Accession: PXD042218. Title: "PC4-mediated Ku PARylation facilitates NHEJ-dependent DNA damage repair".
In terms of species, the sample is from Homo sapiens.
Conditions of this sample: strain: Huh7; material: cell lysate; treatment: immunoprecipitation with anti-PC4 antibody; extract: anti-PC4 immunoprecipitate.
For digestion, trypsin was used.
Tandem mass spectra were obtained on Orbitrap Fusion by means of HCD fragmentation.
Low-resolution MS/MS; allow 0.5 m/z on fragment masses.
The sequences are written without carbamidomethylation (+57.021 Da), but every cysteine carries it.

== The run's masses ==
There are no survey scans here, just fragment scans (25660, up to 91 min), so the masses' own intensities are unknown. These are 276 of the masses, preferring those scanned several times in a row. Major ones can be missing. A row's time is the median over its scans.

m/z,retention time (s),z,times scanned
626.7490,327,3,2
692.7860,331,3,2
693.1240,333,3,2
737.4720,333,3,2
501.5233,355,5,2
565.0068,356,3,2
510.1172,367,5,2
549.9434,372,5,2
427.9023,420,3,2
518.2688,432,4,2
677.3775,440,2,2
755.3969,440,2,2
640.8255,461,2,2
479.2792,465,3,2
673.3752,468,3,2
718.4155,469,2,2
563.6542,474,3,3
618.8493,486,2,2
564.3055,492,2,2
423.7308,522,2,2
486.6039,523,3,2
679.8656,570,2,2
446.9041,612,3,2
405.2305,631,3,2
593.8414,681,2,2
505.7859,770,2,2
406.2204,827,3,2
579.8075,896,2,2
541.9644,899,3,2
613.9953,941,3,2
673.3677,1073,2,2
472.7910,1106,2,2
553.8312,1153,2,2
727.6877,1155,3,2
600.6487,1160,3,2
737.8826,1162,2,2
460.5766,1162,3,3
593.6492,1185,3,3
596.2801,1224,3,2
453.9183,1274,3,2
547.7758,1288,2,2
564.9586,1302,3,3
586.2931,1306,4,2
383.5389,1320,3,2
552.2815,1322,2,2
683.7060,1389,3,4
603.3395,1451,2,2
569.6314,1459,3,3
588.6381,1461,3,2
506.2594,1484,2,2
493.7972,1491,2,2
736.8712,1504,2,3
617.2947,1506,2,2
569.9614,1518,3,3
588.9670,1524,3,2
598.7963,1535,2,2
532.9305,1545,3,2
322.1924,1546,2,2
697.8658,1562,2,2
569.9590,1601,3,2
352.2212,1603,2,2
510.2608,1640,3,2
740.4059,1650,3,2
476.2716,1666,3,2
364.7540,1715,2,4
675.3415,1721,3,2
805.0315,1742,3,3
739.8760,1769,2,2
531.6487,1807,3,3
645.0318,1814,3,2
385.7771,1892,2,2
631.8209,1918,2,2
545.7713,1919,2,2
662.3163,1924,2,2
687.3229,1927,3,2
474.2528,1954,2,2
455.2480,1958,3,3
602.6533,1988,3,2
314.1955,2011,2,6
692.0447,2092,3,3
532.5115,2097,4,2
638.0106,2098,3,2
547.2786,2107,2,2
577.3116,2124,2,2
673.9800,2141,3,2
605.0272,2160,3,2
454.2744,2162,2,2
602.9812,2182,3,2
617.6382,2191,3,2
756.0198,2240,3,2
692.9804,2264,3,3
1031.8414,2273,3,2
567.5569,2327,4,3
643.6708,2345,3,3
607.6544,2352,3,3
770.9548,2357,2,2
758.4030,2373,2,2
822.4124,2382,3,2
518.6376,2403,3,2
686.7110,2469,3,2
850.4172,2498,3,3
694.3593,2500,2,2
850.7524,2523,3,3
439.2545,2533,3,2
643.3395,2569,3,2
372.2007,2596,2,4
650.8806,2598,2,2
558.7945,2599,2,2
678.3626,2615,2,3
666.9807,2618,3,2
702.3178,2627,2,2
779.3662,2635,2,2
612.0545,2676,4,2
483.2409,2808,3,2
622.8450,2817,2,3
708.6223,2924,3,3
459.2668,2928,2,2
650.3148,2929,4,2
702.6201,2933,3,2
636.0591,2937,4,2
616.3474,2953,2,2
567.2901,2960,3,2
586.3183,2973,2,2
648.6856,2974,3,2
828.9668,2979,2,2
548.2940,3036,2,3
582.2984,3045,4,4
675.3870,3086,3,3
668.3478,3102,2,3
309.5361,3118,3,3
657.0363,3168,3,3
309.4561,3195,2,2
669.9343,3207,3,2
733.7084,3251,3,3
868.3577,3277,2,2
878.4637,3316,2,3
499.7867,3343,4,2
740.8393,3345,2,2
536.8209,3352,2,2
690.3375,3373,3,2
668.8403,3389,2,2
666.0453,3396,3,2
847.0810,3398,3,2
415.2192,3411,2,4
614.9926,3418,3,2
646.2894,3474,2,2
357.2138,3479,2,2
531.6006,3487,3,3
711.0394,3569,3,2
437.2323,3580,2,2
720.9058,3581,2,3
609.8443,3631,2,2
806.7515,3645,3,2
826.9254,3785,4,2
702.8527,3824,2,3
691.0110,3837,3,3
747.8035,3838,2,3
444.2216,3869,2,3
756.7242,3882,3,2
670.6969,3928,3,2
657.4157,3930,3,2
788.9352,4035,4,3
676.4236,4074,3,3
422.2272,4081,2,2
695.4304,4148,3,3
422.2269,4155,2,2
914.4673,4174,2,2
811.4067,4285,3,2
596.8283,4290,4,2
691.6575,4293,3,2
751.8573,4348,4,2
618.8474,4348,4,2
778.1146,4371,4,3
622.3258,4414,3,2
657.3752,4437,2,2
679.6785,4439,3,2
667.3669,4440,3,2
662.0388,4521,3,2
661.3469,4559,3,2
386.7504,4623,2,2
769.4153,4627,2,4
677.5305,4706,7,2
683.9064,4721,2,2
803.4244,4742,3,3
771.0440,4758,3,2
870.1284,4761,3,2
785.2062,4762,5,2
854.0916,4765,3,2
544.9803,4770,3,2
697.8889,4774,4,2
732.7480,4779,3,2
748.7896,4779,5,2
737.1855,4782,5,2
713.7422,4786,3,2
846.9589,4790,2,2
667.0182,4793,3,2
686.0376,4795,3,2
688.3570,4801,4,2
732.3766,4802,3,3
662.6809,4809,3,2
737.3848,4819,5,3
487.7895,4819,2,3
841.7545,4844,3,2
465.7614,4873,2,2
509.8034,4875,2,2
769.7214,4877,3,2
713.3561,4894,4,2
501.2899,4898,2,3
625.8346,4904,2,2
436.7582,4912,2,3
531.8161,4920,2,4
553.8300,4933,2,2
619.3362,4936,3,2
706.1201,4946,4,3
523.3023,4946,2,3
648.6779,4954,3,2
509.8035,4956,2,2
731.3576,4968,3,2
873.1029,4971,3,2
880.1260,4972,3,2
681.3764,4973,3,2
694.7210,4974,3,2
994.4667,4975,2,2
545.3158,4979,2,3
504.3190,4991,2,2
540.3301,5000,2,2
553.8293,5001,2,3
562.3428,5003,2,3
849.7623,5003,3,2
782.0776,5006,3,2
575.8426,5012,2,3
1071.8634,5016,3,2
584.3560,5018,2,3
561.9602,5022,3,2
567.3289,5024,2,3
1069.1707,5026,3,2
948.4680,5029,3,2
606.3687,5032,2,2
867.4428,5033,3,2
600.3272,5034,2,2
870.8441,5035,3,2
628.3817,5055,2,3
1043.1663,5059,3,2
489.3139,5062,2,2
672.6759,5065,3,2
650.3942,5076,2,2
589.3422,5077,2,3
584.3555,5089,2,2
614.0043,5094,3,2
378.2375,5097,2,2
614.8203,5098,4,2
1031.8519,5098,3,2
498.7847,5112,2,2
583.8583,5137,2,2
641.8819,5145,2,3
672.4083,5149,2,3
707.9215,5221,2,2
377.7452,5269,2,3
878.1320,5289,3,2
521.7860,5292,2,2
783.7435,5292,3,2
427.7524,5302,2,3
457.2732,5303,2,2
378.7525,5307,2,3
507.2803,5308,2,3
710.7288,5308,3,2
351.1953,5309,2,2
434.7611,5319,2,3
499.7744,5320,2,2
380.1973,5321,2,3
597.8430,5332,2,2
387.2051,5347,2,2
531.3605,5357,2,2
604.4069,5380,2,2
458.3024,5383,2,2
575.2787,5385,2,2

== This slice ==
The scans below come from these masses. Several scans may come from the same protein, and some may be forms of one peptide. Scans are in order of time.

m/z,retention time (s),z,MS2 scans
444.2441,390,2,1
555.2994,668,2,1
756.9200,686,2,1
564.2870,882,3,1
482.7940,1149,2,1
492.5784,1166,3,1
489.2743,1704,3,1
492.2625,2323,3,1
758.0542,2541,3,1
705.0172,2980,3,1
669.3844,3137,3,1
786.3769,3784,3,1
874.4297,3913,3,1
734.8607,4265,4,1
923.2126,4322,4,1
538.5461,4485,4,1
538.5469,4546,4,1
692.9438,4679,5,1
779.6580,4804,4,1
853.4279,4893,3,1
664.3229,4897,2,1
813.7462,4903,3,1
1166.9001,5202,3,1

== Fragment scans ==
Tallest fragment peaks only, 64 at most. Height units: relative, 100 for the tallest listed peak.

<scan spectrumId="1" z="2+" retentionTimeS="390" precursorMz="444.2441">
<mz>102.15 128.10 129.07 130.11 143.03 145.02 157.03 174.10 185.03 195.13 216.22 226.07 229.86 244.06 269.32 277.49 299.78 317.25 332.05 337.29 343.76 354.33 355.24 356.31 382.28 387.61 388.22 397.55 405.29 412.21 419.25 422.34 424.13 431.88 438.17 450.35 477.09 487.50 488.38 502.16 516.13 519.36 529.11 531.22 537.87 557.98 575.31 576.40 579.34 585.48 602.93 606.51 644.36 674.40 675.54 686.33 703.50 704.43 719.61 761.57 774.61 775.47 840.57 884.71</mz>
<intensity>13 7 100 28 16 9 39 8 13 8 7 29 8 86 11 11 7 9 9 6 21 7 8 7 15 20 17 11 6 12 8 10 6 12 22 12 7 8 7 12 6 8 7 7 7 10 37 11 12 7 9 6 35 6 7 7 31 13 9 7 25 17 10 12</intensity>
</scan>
Explained peaks:
* 129.07 = y1-H2O
* 157.03 = a2
* 185.03 = b2
* 244.06 = y2
* 355.24 = y3-H2O
* 382.28 = b4-H2O
* 575.31 = y5
* 576.40 = y5 13C
* 644.36 = b6
* 686.33 = y6-NH3
* 703.50 = y6
* 704.43 = y6 13C
* 774.61 = y7
Call: LAKSDEPK - very high, 98%
Source protein: Histone H1.0 (H1-0, P07305)

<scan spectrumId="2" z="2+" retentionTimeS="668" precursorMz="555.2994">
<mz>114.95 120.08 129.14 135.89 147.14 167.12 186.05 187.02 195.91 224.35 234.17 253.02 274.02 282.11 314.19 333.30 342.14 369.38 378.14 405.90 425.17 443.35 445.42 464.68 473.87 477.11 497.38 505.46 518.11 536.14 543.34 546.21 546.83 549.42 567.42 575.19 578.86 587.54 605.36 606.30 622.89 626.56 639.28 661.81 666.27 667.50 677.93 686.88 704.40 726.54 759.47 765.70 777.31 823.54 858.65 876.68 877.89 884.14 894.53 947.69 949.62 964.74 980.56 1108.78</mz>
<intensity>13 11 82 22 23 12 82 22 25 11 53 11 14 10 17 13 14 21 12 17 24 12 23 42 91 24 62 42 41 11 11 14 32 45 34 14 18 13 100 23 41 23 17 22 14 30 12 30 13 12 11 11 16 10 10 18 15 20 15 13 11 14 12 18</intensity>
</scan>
Explained peaks:
* 129.14 = y1-H2O
* 147.14 = y1
* 234.17 = y2
* 333.30 = y3
* 378.14 = a4
* 445.42 = y9^2+
* 473.87 = y10^2+
* 546.21 = p-H2O^2+
* 605.36 = y6
* 704.40 = y7
* 759.47 = b8-H2O
* 777.31 = b8
Call: YGGKVTGNVSK - very high, 99%
Source protein: Replication factor C subunit 1 (RFC1, P35251)

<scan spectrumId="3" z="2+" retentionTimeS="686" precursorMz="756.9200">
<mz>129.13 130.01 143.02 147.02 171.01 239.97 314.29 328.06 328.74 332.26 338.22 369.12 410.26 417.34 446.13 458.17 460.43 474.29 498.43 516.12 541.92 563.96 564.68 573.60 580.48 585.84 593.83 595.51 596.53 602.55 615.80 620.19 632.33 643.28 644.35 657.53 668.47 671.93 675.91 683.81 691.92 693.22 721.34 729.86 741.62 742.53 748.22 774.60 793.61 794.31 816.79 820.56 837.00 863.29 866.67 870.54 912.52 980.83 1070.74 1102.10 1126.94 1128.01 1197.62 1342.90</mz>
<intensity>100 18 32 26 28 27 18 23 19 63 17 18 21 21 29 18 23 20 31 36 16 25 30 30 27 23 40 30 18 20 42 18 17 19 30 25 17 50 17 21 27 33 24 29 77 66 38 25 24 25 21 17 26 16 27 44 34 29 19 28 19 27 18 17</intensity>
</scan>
Explained peaks:
* 129.13 = y1-H2O
* 143.02 = a2
* 147.02 = y1
* 171.01 = b2
* 239.97 = b3-H2O
* 314.29 = y3-H2O
* 332.26 = y3
* 369.12 = b4-H2O
* 460.43 = y4
* 516.12 = b5
* 563.96 = y10^2+
* 573.60 = y5
* 644.35 = b6 or y6
* 671.93 = y12^2+
* 721.34 = y13^2+
* 741.62 = y7
* 748.22 = p-H2O^2+
* 1342.90 = y12
Call: AVSEEQQPALKGKK - very high, 99%
Source protein: ATP-binding cassette sub-family F member 1 (ABCF1, Q8NE71)

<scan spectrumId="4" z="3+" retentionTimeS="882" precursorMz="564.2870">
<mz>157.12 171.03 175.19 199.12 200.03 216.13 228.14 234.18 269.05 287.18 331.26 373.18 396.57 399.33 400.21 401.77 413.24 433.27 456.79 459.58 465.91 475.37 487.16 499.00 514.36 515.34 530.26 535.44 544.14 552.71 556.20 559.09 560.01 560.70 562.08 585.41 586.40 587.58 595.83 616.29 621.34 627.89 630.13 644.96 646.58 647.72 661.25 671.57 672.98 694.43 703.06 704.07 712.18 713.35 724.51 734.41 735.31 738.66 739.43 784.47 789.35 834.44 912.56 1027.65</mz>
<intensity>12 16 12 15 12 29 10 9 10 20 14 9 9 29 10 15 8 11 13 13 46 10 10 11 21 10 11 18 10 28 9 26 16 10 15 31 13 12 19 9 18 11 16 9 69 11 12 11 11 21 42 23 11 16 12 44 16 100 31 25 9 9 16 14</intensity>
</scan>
Explained peaks:
* 175.19 = y1
* 216.13 = b2
* 287.18 = b3
* 399.33 = y3
* 456.79 = y8^2+
* 514.36 = y4 or y9^2+
* 585.41 = y5
* 586.40 = y5 13C
* 595.83 = y10^2+
* 646.58 = y11^2+
* 703.06 = y12^2+
* 713.35 = y6
* 738.66 = y13^2+
* 784.47 = y7
* 912.56 = y8
* 1027.65 = y9
Call: SKALTYDQAKADSHR - very high, 99%
Source protein: Replication factor C subunit 1 (RFC1, P35251)

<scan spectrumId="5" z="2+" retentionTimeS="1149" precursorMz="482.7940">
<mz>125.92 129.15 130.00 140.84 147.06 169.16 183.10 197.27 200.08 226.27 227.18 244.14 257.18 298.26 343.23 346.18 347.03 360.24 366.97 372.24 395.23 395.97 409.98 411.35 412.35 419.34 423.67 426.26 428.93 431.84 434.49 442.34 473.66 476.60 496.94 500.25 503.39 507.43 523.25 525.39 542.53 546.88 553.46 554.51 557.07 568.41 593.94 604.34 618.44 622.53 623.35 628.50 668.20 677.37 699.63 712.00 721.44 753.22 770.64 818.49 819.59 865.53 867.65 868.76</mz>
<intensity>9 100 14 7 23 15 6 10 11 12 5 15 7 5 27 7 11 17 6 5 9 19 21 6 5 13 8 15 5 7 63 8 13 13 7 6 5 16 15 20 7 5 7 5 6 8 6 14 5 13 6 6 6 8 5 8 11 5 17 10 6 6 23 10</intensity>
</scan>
Explained peaks:
* 129.15 = y1-H2O
* 147.06 = y1
* 183.10 = b2-NH3
* 200.08 = b2
* 343.23 = y3-H2O
* 347.03 = b3
* 473.66 = p-H2O^2+
* 604.34 = b5
* 618.44 = y5
* 677.37 = a6
* 818.49 = b7
* 819.59 = b7 13C
Call: KAFEKTLK - low, 50%; else TLKVTFQK - very low, 15%; else KAFKTIEK - very low, 10%
Source protein: Aldo-keto reductase family 1 member B10 (AKR1B10, O60218) (or a close relative), if the peptide is right

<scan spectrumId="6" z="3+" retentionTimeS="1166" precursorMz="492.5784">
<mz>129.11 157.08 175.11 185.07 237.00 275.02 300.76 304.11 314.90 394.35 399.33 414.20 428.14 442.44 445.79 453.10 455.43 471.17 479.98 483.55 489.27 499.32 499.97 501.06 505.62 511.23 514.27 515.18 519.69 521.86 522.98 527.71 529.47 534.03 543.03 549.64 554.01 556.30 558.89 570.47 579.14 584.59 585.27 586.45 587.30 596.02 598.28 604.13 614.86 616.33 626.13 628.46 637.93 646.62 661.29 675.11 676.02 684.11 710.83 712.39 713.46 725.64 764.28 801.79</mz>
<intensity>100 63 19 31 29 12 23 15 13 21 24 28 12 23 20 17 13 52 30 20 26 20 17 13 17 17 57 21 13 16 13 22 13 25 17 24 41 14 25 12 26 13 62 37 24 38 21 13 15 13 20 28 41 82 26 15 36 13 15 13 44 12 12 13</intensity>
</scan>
Compared with scan 4, the neutral mass is about 215.13 Da lighter. Recurring here: that scan's y1, y3, y5, y6, y10^2+ and y11^2+.
Explained peaks:
* 157.08 = a2 or y1-H2O
* 175.11 = y1
* 185.07 = b2
* 399.33 = y3
* 514.27 = y4
* 515.18 = y4 13C
* 585.27 = y5
* 596.02 = y10^2+
* 646.62 = y11^2+
* 713.46 = y6
Call: ALTYDQAKADSHR - very high, 99%
Source protein: Replication factor C subunit 1 (RFC1, P35251)

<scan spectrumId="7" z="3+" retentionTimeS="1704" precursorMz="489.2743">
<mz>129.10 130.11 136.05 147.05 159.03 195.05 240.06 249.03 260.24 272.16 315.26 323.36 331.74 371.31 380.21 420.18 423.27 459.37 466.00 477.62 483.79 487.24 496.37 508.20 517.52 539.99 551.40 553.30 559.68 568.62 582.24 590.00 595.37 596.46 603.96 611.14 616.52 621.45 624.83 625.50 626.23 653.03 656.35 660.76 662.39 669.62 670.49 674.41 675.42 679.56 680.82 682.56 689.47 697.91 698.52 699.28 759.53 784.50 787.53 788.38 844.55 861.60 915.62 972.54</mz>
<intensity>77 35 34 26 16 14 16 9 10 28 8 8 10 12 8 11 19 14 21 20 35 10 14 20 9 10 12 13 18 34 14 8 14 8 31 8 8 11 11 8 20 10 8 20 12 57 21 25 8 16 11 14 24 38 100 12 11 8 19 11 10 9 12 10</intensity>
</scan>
Explained peaks:
* 129.10 = b2
* 136.05 = immonium Y
* 147.05 = y1
* 260.24 = y2
* 423.27 = y3
* 459.37 = b5
* 551.40 = y4
* 603.96 = b11^2+
* 626.23 = y10^2+
* 656.35 = b7-H2O
* 660.76 = b12^2+ or y11-H2O^2+
* 669.62 = y11^2+
* 674.41 = b7
* 675.42 = b7 13C
* 679.56 = y5
* 697.91 = y12^2+
* 787.53 = b8
* 788.38 = b8 13C
* 915.62 = b9
Call: AGSSRQSIQKYIK - very high, 99%
Source protein: Histone H1.0 (H1-0, P07305)

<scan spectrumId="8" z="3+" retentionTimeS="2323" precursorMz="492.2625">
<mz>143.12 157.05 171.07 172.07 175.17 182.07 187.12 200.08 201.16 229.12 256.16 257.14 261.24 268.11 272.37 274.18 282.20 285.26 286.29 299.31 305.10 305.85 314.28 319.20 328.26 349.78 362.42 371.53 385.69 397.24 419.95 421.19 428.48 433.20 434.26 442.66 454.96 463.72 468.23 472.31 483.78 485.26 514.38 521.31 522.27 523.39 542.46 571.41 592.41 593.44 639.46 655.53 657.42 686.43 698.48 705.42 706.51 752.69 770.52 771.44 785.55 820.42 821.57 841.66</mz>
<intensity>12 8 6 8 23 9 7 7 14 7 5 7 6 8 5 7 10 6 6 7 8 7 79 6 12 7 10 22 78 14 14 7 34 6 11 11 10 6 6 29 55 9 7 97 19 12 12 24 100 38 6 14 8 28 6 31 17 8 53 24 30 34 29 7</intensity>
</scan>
Explained peaks:
* 143.12 = b2^2+
* 175.17 = y1
* 261.24 = y4^2+
* 274.18 = y2
* 285.26 = b2
* 328.26 = a3 or b6^2+
* 385.69 = b7^2+
* 434.26 = y3
* 442.66 = b8^2+
* 485.26 = b4
* 514.38 = a5
* 521.31 = y4
* 522.27 = y4 13C
* 542.46 = b5
* 592.41 = y5
* 593.44 = y5 13C
* 655.53 = b6
* 705.42 = y6
* 706.51 = y6 13C
* 770.52 = b7
* 771.44 = b7 13C
* 820.42 = y7
Call: RKAEGLDLASCVR - very high, 99%
Source protein: ATP-dependent RNA helicase DDX55 (DDX55, Q8NHQ9)

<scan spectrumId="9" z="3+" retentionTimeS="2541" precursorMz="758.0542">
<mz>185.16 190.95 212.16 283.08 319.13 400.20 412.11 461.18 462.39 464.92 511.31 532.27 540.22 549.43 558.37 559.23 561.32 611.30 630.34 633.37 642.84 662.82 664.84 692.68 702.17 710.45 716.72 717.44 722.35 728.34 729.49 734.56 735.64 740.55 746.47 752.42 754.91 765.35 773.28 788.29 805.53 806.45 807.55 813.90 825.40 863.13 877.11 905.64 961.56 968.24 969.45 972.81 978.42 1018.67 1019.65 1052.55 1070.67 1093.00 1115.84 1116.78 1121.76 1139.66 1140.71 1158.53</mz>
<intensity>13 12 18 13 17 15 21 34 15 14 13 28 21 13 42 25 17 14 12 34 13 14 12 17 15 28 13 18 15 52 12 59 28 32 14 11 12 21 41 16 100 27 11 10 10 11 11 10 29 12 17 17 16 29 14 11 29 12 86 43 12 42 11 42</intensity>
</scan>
Explained peaks:
* 319.13 = y3
* 461.18 = y5
* 532.27 = y6
* 558.37 = b6 or y13^2+
* 611.30 = b7-H2O
* 633.37 = y7
* 710.45 = b8-H2O
* 717.44 = y8-NH3
* 728.34 = b8
* 729.49 = b8 13C
* 734.56 = y8 or b17^2+
* 752.42 = p-H2O^3+
* 773.28 = y18^2+
* 805.53 = y9
* 806.45 = y9 13C
* 825.40 = b9
* 961.56 = y11
* 969.45 = b11
* 1018.67 = y12
* 1019.65 = y12 13C
* 1052.55 = b12-H2O
* 1070.67 = b12
* 1115.84 = y13
* 1116.78 = y13 13C
* 1139.66 = b13-H2O
* 1140.71 = b13-H2O 13C
Call: EKGSVGAVPSGTSPGGVATTAAAGSR - very high, 99%
Source protein: NF-X1-type zinc finger protein NFXL1 (NFXL1, Q6ZNB6)

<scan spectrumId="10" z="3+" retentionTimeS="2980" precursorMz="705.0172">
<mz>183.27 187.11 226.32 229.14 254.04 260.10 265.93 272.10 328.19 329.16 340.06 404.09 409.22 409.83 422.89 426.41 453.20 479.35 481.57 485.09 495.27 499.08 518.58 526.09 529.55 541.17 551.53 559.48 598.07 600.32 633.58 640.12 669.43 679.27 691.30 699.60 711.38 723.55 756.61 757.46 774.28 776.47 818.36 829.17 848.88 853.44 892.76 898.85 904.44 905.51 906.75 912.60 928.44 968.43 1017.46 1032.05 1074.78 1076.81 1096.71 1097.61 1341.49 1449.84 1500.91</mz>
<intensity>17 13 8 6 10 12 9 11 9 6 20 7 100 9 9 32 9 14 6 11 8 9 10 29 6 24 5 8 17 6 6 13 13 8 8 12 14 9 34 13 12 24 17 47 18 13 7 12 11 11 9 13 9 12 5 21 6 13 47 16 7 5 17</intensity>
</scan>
Explained peaks:
* 226.32 = b2
* 409.22 = y8^2+
* 453.20 = y9^2+
* 485.09 = b10^2+
* 559.48 = y5-NH3
* 640.12 = b14-H2O^2+
* 679.27 = y14^2+
* 756.61 = b8
* 757.46 = b8 13C
* 853.44 = b9
* 904.44 = y9
* 968.43 = b10
* 1017.46 = y10
* 1074.78 = y11
* 1096.71 = b12
* 1097.61 = b12 13C
Call: KPGDASSLPDAGLSPGSQVDSK - high, 90%
Source protein: Unconventional myosin-IXb (MYO9B, Q13459)

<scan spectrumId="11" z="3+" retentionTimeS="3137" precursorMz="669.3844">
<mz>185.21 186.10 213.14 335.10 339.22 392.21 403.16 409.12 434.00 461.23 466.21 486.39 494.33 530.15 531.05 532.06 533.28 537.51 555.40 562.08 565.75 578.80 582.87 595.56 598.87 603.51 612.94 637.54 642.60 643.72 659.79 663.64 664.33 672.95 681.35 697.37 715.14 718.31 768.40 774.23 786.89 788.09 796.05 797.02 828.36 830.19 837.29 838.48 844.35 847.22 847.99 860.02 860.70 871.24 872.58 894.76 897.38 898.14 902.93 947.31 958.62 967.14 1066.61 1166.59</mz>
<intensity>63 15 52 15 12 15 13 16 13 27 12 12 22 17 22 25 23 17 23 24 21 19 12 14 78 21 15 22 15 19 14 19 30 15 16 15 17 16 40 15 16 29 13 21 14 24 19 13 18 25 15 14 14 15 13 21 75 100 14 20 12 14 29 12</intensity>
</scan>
Explained peaks:
* 185.21 = a2
* 213.14 = b2
* 392.21 = y3-NH3
* 409.12 = y3
* 466.21 = y4
* 598.87 = y18^3+
* 664.33 = y7-NH3
* 681.35 = y7
* 718.31 = y14^2+ or b15-H2O^2+
* 768.40 = y15^2+
* 837.29 = y9
* 838.48 = y9 13C
* 847.22 = y17^2+
* 897.38 = y18^2+
* 947.31 = y19^2+
* 1066.61 = y11
Call: LVTTGVLKQTKGVGASGSFR - very high, 99%
Source protein: Histone H1.0 (H1-0, P07305)

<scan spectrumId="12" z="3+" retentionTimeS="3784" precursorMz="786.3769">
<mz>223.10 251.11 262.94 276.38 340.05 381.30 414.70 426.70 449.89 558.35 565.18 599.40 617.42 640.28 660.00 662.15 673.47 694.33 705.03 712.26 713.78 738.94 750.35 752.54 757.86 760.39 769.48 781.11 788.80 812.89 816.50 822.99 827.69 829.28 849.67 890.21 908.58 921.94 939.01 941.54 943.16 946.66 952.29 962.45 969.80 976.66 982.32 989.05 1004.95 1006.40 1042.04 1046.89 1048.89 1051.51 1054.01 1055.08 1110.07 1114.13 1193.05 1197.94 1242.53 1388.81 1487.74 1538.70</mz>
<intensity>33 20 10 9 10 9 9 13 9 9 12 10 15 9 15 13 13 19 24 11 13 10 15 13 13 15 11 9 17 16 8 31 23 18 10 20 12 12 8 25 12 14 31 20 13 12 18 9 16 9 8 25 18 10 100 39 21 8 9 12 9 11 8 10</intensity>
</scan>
Explained peaks:
* 223.10 = a2
* 276.38 = y2
* 599.40 = y9^2+
* 673.47 = b6-H2O
* 769.48 = y12^2+
* 827.69 = y6
* 941.54 = y7
* 946.66 = y15^2+
* 1046.89 = b9
Call: HLVDEPQNLIKQNCDQ[+0.9840]FEK with an M+1 precursor - very low, 30%; else HLVDEPQN[+0.9840]LIKQNCDQ[+0.9840]FEK - very low, 30%; else HLVDEPQN[+0.9840]LIKQN[+0.9840]CDQFEK - very low, 10%; else HLVDEPQ[+0.9840]NLIKQNCDQ[+0.9840]FEK - very low, 10%
Source protein: Albumin (ALB, P02769, Bos taurus), a common contaminant, if the peptide is right

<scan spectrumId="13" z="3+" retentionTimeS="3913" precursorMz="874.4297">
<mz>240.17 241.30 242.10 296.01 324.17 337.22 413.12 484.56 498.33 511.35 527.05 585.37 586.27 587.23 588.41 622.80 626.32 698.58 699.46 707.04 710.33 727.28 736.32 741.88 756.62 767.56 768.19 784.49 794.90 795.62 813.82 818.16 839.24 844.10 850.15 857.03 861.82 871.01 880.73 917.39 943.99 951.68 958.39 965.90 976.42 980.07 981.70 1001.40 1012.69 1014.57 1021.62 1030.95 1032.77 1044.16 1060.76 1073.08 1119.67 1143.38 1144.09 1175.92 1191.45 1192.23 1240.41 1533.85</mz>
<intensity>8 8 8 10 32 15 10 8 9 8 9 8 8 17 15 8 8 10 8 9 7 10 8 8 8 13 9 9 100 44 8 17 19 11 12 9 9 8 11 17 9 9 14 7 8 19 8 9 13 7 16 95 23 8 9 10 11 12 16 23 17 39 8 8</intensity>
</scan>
Explained peaks:
* 240.17 = b2
* 337.22 = b3
* 767.56 = y15^2+ or b14^2+
* 794.90 = y22^3+
* 818.16 = b15^2+
* 861.82 = b16^2+
* 917.39 = y17^2+
* 958.39 = b8-NH3
* 981.70 = y18^2+
* 1143.38 = y21^2+
* 1191.45 = y22^2+
* 1533.85 = y15
Call: [-17.0265]-QQPPEPEWIGDGESTSPSDKVVKK - high, 90%
Source protein: ATP-binding cassette sub-family F member 1 (ABCF1, Q8NE71)

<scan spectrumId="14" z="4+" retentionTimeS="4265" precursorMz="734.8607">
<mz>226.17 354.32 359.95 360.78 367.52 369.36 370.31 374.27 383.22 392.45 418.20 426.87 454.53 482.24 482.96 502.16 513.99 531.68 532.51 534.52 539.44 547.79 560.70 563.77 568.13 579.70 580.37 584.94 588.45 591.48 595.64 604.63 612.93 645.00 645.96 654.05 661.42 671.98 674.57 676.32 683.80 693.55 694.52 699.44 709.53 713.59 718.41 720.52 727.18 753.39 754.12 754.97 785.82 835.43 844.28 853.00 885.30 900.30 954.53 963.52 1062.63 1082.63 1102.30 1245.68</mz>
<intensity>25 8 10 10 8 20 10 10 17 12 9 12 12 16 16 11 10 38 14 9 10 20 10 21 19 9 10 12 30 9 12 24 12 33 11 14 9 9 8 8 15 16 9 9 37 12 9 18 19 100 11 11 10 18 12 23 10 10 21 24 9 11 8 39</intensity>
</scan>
Explained peaks: nothing assigned
Call: unassigned

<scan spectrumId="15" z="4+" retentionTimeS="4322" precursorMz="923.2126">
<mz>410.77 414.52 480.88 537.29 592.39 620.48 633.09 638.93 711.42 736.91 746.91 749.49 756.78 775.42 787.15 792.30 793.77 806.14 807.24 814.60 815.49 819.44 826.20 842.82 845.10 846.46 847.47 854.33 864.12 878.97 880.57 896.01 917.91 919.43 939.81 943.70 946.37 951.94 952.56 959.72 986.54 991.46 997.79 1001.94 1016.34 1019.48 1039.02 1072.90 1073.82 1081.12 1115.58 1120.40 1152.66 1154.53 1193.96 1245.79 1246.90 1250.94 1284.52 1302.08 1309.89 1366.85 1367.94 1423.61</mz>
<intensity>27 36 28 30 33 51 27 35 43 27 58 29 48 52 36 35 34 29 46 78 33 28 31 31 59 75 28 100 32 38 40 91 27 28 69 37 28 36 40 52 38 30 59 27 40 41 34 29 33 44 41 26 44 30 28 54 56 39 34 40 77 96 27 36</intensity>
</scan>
Explained peaks:
* 775.42 = b8
* 846.46 = b9
* 847.47 = b9 13C
* 951.94 = y16^2+
* 959.72 = b18^2+ or b10
* 991.46 = y9
* 1016.34 = y17^2+
* 1154.53 = y31^3+
* 1245.79 = y21^2+
* 1309.89 = y22^2+
Call: TKGGNVFAALIQDQSEEEEEEEKHPPKPAKPEK - high, 90%
Source protein: ATP-binding cassette sub-family F member 1 (ABCF1, Q8NE71)

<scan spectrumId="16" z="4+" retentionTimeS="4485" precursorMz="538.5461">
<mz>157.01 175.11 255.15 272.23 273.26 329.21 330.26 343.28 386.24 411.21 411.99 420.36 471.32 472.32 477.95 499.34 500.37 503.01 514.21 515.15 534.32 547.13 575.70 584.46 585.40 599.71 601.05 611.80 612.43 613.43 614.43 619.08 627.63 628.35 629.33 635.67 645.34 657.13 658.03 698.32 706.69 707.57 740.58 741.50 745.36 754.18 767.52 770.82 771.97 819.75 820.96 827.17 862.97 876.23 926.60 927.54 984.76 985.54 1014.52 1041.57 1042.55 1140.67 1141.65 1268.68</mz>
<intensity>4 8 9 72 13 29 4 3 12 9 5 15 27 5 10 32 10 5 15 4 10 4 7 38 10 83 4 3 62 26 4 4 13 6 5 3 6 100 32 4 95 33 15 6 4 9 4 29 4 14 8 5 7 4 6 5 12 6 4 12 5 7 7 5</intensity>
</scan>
Explained peaks:
* 175.11 = y1
* 255.15 = y2-NH3
* 272.23 = y2
* 329.21 = b3
* 386.24 = b4
* 420.36 = b8^2+
* 471.32 = a5 or y12^3+
* 477.95 = b9^2+
* 499.34 = b5
* 500.37 = b5 13C
* 514.21 = y13^3+ or y4
* 534.32 = p-H2O^4+
* 599.71 = y10^2+
* 612.43 = b6
* 613.43 = b6 13C
* 627.63 = b17^3+
* 628.35 = y5-NH3
* 645.34 = y5
* 657.13 = y11^2+
* 706.69 = y12^2+
* 740.58 = b7
* 741.50 = b7 13C
* 754.18 = b14^2+
* 770.82 = y13^2+
* 819.75 = b15^2+
* 827.17 = y14^2+
* 876.23 = b16^2+
* 984.76 = y8
* 1140.67 = y9
Call: RGN[+0.9840]GLIKVN[+0.9840]GRPLEMIEPR - high, 95%
Source protein: Small ribosomal subunit protein uS9 (RPS16, P62249)

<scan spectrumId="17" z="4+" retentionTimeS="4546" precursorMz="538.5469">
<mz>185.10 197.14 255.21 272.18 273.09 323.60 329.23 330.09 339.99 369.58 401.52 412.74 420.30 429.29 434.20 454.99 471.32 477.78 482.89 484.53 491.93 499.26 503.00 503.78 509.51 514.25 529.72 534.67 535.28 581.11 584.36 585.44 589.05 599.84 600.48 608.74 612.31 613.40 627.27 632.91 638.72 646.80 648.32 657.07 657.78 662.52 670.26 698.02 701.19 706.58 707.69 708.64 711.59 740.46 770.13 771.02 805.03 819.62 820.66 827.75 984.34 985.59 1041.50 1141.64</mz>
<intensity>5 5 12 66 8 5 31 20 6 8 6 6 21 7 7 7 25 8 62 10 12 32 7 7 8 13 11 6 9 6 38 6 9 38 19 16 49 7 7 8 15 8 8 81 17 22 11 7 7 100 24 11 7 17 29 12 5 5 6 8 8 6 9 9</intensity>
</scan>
Same precursor as scan 16. Shared peaks include that scan's b6, b7, b8^2+, b9^2+, b15^2+, y2, y11^2+ and y12^2+.
Explained peaks:
* 197.14 = b2-NH3
* 255.21 = y2-NH3
* 272.18 = y2
* 329.23 = b3
* 420.30 = b8^2+
* 471.32 = a5 or y12^3+
* 477.78 = b9^2+
* 499.26 = b5
* 514.25 = y4
* 608.74 = y16^3+
* 612.31 = b6
* 613.40 = b6 13C
* 632.91 = b12^2+
* 657.07 = y11^2+
* 706.58 = y12^2+
* 740.46 = b7
* 819.62 = b15^2+
Call: RGN[+0.9840]GLIKVN[+0.9840]GRPLEMIEPR - high, 95%
Source protein: Small ribosomal subunit protein uS9 (RPS16, P62249)

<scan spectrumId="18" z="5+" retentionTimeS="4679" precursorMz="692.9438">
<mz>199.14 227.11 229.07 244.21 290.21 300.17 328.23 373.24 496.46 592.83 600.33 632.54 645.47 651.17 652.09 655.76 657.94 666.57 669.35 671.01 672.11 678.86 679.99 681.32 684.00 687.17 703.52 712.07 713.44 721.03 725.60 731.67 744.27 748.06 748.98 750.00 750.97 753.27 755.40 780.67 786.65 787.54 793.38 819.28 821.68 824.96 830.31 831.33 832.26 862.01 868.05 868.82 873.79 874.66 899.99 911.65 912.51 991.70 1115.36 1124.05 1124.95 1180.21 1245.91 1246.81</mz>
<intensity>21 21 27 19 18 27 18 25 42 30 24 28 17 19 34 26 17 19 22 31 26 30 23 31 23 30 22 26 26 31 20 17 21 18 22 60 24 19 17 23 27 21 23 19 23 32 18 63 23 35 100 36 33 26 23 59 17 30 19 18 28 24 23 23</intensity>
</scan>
Explained peaks:
* 229.07 = b3
* 328.23 = b4
* 373.24 = y3
* 496.46 = y9^2+
* 600.33 = b7-NH3
* 669.35 = y6
* 713.44 = b8-NH3
* 721.03 = y18^3+
* 750.00 = y19^3+
* 780.67 = b15^2+
* 873.79 = y22^3+
* 991.70 = y9
* 1124.05 = y19^2+
* 1245.91 = y21^2+
Call: GGNVFAALIQDQSEEEEEEEKHPPKPAKPEK - high, 90%
Source protein: ATP-binding cassette sub-family F member 1 (ABCF1, Q8NE71)

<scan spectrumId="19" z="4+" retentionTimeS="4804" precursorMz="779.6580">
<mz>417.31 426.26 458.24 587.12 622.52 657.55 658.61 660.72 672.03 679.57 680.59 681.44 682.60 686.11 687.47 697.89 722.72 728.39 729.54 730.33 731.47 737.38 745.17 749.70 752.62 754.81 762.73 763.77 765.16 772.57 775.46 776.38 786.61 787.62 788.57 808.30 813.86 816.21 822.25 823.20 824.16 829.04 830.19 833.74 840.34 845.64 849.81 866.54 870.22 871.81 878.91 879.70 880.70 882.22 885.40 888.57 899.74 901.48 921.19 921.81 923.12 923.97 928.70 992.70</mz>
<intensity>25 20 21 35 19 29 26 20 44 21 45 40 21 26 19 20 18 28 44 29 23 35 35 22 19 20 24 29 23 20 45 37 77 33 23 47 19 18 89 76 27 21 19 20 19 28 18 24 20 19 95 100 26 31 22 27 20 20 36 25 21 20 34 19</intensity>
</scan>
Explained peaks: nothing assigned
Call: not identified

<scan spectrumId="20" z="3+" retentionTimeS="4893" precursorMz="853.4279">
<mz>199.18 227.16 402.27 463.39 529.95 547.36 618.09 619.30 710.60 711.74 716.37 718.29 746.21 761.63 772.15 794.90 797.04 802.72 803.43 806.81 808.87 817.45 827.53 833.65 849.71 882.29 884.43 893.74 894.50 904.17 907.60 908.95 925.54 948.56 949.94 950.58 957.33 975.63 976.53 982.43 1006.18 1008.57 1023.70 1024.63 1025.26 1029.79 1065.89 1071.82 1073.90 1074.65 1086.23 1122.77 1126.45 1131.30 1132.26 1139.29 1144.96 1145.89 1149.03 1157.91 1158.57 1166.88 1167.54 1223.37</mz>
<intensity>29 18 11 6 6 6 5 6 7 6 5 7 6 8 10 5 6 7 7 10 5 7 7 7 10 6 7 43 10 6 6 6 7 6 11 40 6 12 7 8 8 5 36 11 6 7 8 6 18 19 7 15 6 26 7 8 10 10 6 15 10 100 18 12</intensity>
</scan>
Explained peaks:
* 199.18 = a2
* 227.16 = b2
* 402.27 = y6^2+
* 761.63 = y13^2+
* 803.43 = y6
* 893.74 = y15^2+
* 949.94 = y16^2+
* 975.63 = y8
* 976.53 = y8 13C
* 1023.70 = y17^2+
* 1073.90 = y18^2+
* 1131.30 = y19^2+
* 1166.88 = y20^2+
* 1223.37 = y21^2+
Call: ILANTFITYTTQTDGDTRELER - very high, 99%
Source protein: NF-X1-type zinc finger protein NFXL1 (NFXL1, Q6ZNB6)

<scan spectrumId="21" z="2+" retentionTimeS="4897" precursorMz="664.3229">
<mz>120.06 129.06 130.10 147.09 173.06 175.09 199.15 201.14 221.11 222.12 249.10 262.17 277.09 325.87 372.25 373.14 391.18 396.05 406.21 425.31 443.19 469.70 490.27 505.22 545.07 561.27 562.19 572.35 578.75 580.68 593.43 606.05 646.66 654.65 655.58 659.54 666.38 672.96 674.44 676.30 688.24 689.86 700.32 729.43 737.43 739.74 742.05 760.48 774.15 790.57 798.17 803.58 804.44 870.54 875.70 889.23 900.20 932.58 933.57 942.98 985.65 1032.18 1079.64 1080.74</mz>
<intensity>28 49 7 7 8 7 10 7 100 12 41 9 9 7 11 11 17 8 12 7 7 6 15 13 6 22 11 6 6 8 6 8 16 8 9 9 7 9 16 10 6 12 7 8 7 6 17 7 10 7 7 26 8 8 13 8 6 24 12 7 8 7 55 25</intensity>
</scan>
Explained peaks:
* 120.06 = immonium F
* 129.06 = y1-H2O
* 147.09 = y1
* 221.11 = a2
* 249.10 = b2
* 262.17 = y2
* 391.18 = y3
* 396.05 = b3
* 490.27 = y4
* 561.27 = y5
* 655.58 = p-H2O^2+
* 674.44 = y6
* 803.58 = y7
* 804.44 = y7 13C
* 932.58 = y8
* 933.57 = y8 13C
* 1079.64 = y9
* 1080.74 = y9 13C
Call: TFFEELAVEDK - very high, 99%
Source protein: ATP-binding cassette sub-family F member 1 (ABCF1, Q8NE71)

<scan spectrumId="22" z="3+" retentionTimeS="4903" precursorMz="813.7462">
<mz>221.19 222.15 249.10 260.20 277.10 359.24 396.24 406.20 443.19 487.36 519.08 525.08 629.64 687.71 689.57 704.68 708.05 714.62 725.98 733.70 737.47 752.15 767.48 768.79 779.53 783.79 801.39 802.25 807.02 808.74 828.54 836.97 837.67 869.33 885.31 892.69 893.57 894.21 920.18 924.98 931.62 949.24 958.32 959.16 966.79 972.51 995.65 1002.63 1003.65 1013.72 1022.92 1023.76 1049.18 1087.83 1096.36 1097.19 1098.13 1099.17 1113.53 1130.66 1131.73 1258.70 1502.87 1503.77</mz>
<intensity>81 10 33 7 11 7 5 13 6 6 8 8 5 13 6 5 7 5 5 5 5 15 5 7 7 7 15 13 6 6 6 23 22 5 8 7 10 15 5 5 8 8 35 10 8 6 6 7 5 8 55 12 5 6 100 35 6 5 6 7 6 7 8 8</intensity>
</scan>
Relative to scan 21, the neutral mass is about 1111.59 Da heavier. Recurring here: scan 21's b2 and b3. Moved by the same mass: scan 21's y1 to 1258.70 (y11 here), y3 to 1502.87 (y13 here).
Explained peaks:
* 221.19 = a2
* 249.10 = b2
* 260.20 = y2
* 359.24 = y3
* 396.24 = b3
* 487.36 = y4
* 525.08 = b4
* 687.71 = y12^2+
* 752.15 = y13^2+
* 767.48 = b6
* 801.39 = y14^2+
* 836.97 = y15^2+
* 893.57 = y16^2+
* 931.62 = y8
* 949.24 = y17-H2O^2+
* 958.32 = y17^2+
* 1002.63 = y9
* 1003.65 = y9 13C
* 1022.92 = y18^2+
* 1096.36 = y19^2+
* 1113.53 = y10-NH3
* 1130.66 = y10
* 1131.73 = y10 13C
* 1258.70 = y11
* 1502.87 = y13
* 1503.77 = y13 13C
Call: TFFEELAVEDKQAGEEEKVLK - very high, 99%
Source protein: ATP-binding cassette sub-family F member 1 (ABCF1, Q8NE71)

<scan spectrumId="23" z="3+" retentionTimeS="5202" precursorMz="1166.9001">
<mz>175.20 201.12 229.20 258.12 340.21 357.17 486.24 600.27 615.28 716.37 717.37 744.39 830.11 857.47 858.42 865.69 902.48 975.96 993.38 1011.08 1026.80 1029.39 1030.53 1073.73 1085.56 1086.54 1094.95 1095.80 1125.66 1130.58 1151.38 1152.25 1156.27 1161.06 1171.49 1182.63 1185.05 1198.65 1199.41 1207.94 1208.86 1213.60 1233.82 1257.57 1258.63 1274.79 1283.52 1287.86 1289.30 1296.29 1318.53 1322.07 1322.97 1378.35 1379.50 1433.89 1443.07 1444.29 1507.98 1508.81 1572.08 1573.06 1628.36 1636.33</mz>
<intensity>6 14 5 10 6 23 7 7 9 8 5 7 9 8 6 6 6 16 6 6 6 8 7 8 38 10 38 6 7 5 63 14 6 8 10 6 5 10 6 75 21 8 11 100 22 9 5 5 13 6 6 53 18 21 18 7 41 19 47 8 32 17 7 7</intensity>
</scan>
Explained peaks:
* 175.20 = y1
* 201.12 = a2
* 229.20 = b2
* 340.21 = b3-NH3
* 357.17 = b3
* 486.24 = b4
* 615.28 = b5
* 716.37 = a6
* 744.39 = b6
* 830.11 = y14^2+
* 857.47 = b7
* 865.69 = y15^2+
* 1085.56 = b9
* 1086.54 = b9 13C
* 1094.95 = y19^2+
* 1151.38 = y20^2+
* 1161.06 = p-H2O^3+
* 1198.65 = b10
* 1207.94 = y21^2+
* 1257.57 = y22^2+
* 1322.07 = y23^2+
* 1378.35 = y24^2+
* 1433.89 = y25-H2O^2+
* 1443.07 = y25^2+
* 1572.08 = y27^2+
Call: DIQEEELEVLLEEEAAGGDEDREKEILIER - high, 90%
Source protein: Unconventional myosin-IXb (MYO9B, Q13459)

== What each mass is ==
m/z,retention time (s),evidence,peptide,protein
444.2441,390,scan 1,LAKSDEPK,H1-0
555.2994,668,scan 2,YGGKVTGNVSK,RFC1
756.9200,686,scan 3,AVSEEQQPALKGKK,ABCF1
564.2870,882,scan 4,SKALTYDQAKADSHR,RFC1
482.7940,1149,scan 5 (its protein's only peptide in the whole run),KAFEKTLK (uncertain),"AKR1B10 (or a close relative), if the peptide is right (rests on one peptide)"
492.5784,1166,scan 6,ALTYDQAKADSHR,RFC1
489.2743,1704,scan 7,AGSSRQSIQKYIK,H1-0
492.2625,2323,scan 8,RKAEGLDLASCVR,DDX55
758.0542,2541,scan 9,EKGSVGAVPSGTSPGGVATTAAAGSR,NFXL1
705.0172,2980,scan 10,KPGDASSLPDAGLSPGSQVDSK,MYO9B
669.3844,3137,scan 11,LVTTGVLKQTKGVGASGSFR,H1-0
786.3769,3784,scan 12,HLVDEPQNLIKQNCDQ[+0.9840]FEK with an M+1 precursor (only a guess),"ALB of Bos taurus, a contaminant, if the peptide is right"
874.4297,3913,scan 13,[-17.0265]-QQPPEPEWIGDGESTSPSDKVVKK,ABCF1
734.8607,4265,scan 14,unknown,-
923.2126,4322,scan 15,TKGGNVFAALIQDQSEEEEEEEKHPPKPAKPEK,ABCF1
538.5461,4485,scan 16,RGN[+0.9840]GLIKVN[+0.9840]GRPLEMIEPR,RPS16
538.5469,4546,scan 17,RGN[+0.9840]GLIKVN[+0.9840]GRPLEMIEPR,RPS16
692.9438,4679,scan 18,GGNVFAALIQDQSEEEEEEEKHPPKPAKPEK,ABCF1
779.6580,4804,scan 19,unknown,-
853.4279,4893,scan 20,ILANTFITYTTQTDGDTRELER,NFXL1
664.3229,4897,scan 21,TFFEELAVEDK,ABCF1
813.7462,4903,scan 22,TFFEELAVEDKQAGEEEKVLK,ABCF1
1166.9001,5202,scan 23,DIQEEELEVLLEEEAAGGDEDREKEILIER,MYO9B

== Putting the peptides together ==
- Scans 1, 7 and 11: 3 peptides of Histone H1.0 (H1-0, P07305). These scans cover residues 43-55 and 75-102 of its 194 residues.
- Scans 2, 4 and 6: 3 peptides of Replication factor C subunit 1 (RFC1, P35251). These scans cover residues 433-443 and 825-839 of its 1148 residues.
- Scans 3, 13, 15, 18, 21 and 22: 6 peptides of ATP-binding cassette sub-family F member 1 (ABCF1, Q8NE71). These scans cover residues 7-30, 40-60, 126-158 and 164-177 of its 845 residues.
- Scans 9 and 20: 2 peptides of NF-X1-type zinc finger protein NFXL1 (NFXL1, Q6ZNB6). These scans cover residues 38-63 and 123-144 of its 911 residues.
- Scans 10 and 23: 2 peptides of Unconventional myosin-IXb (MYO9B, Q13459). These scans cover residues 1392-1413 and 1940-1969 of its 2157 residues.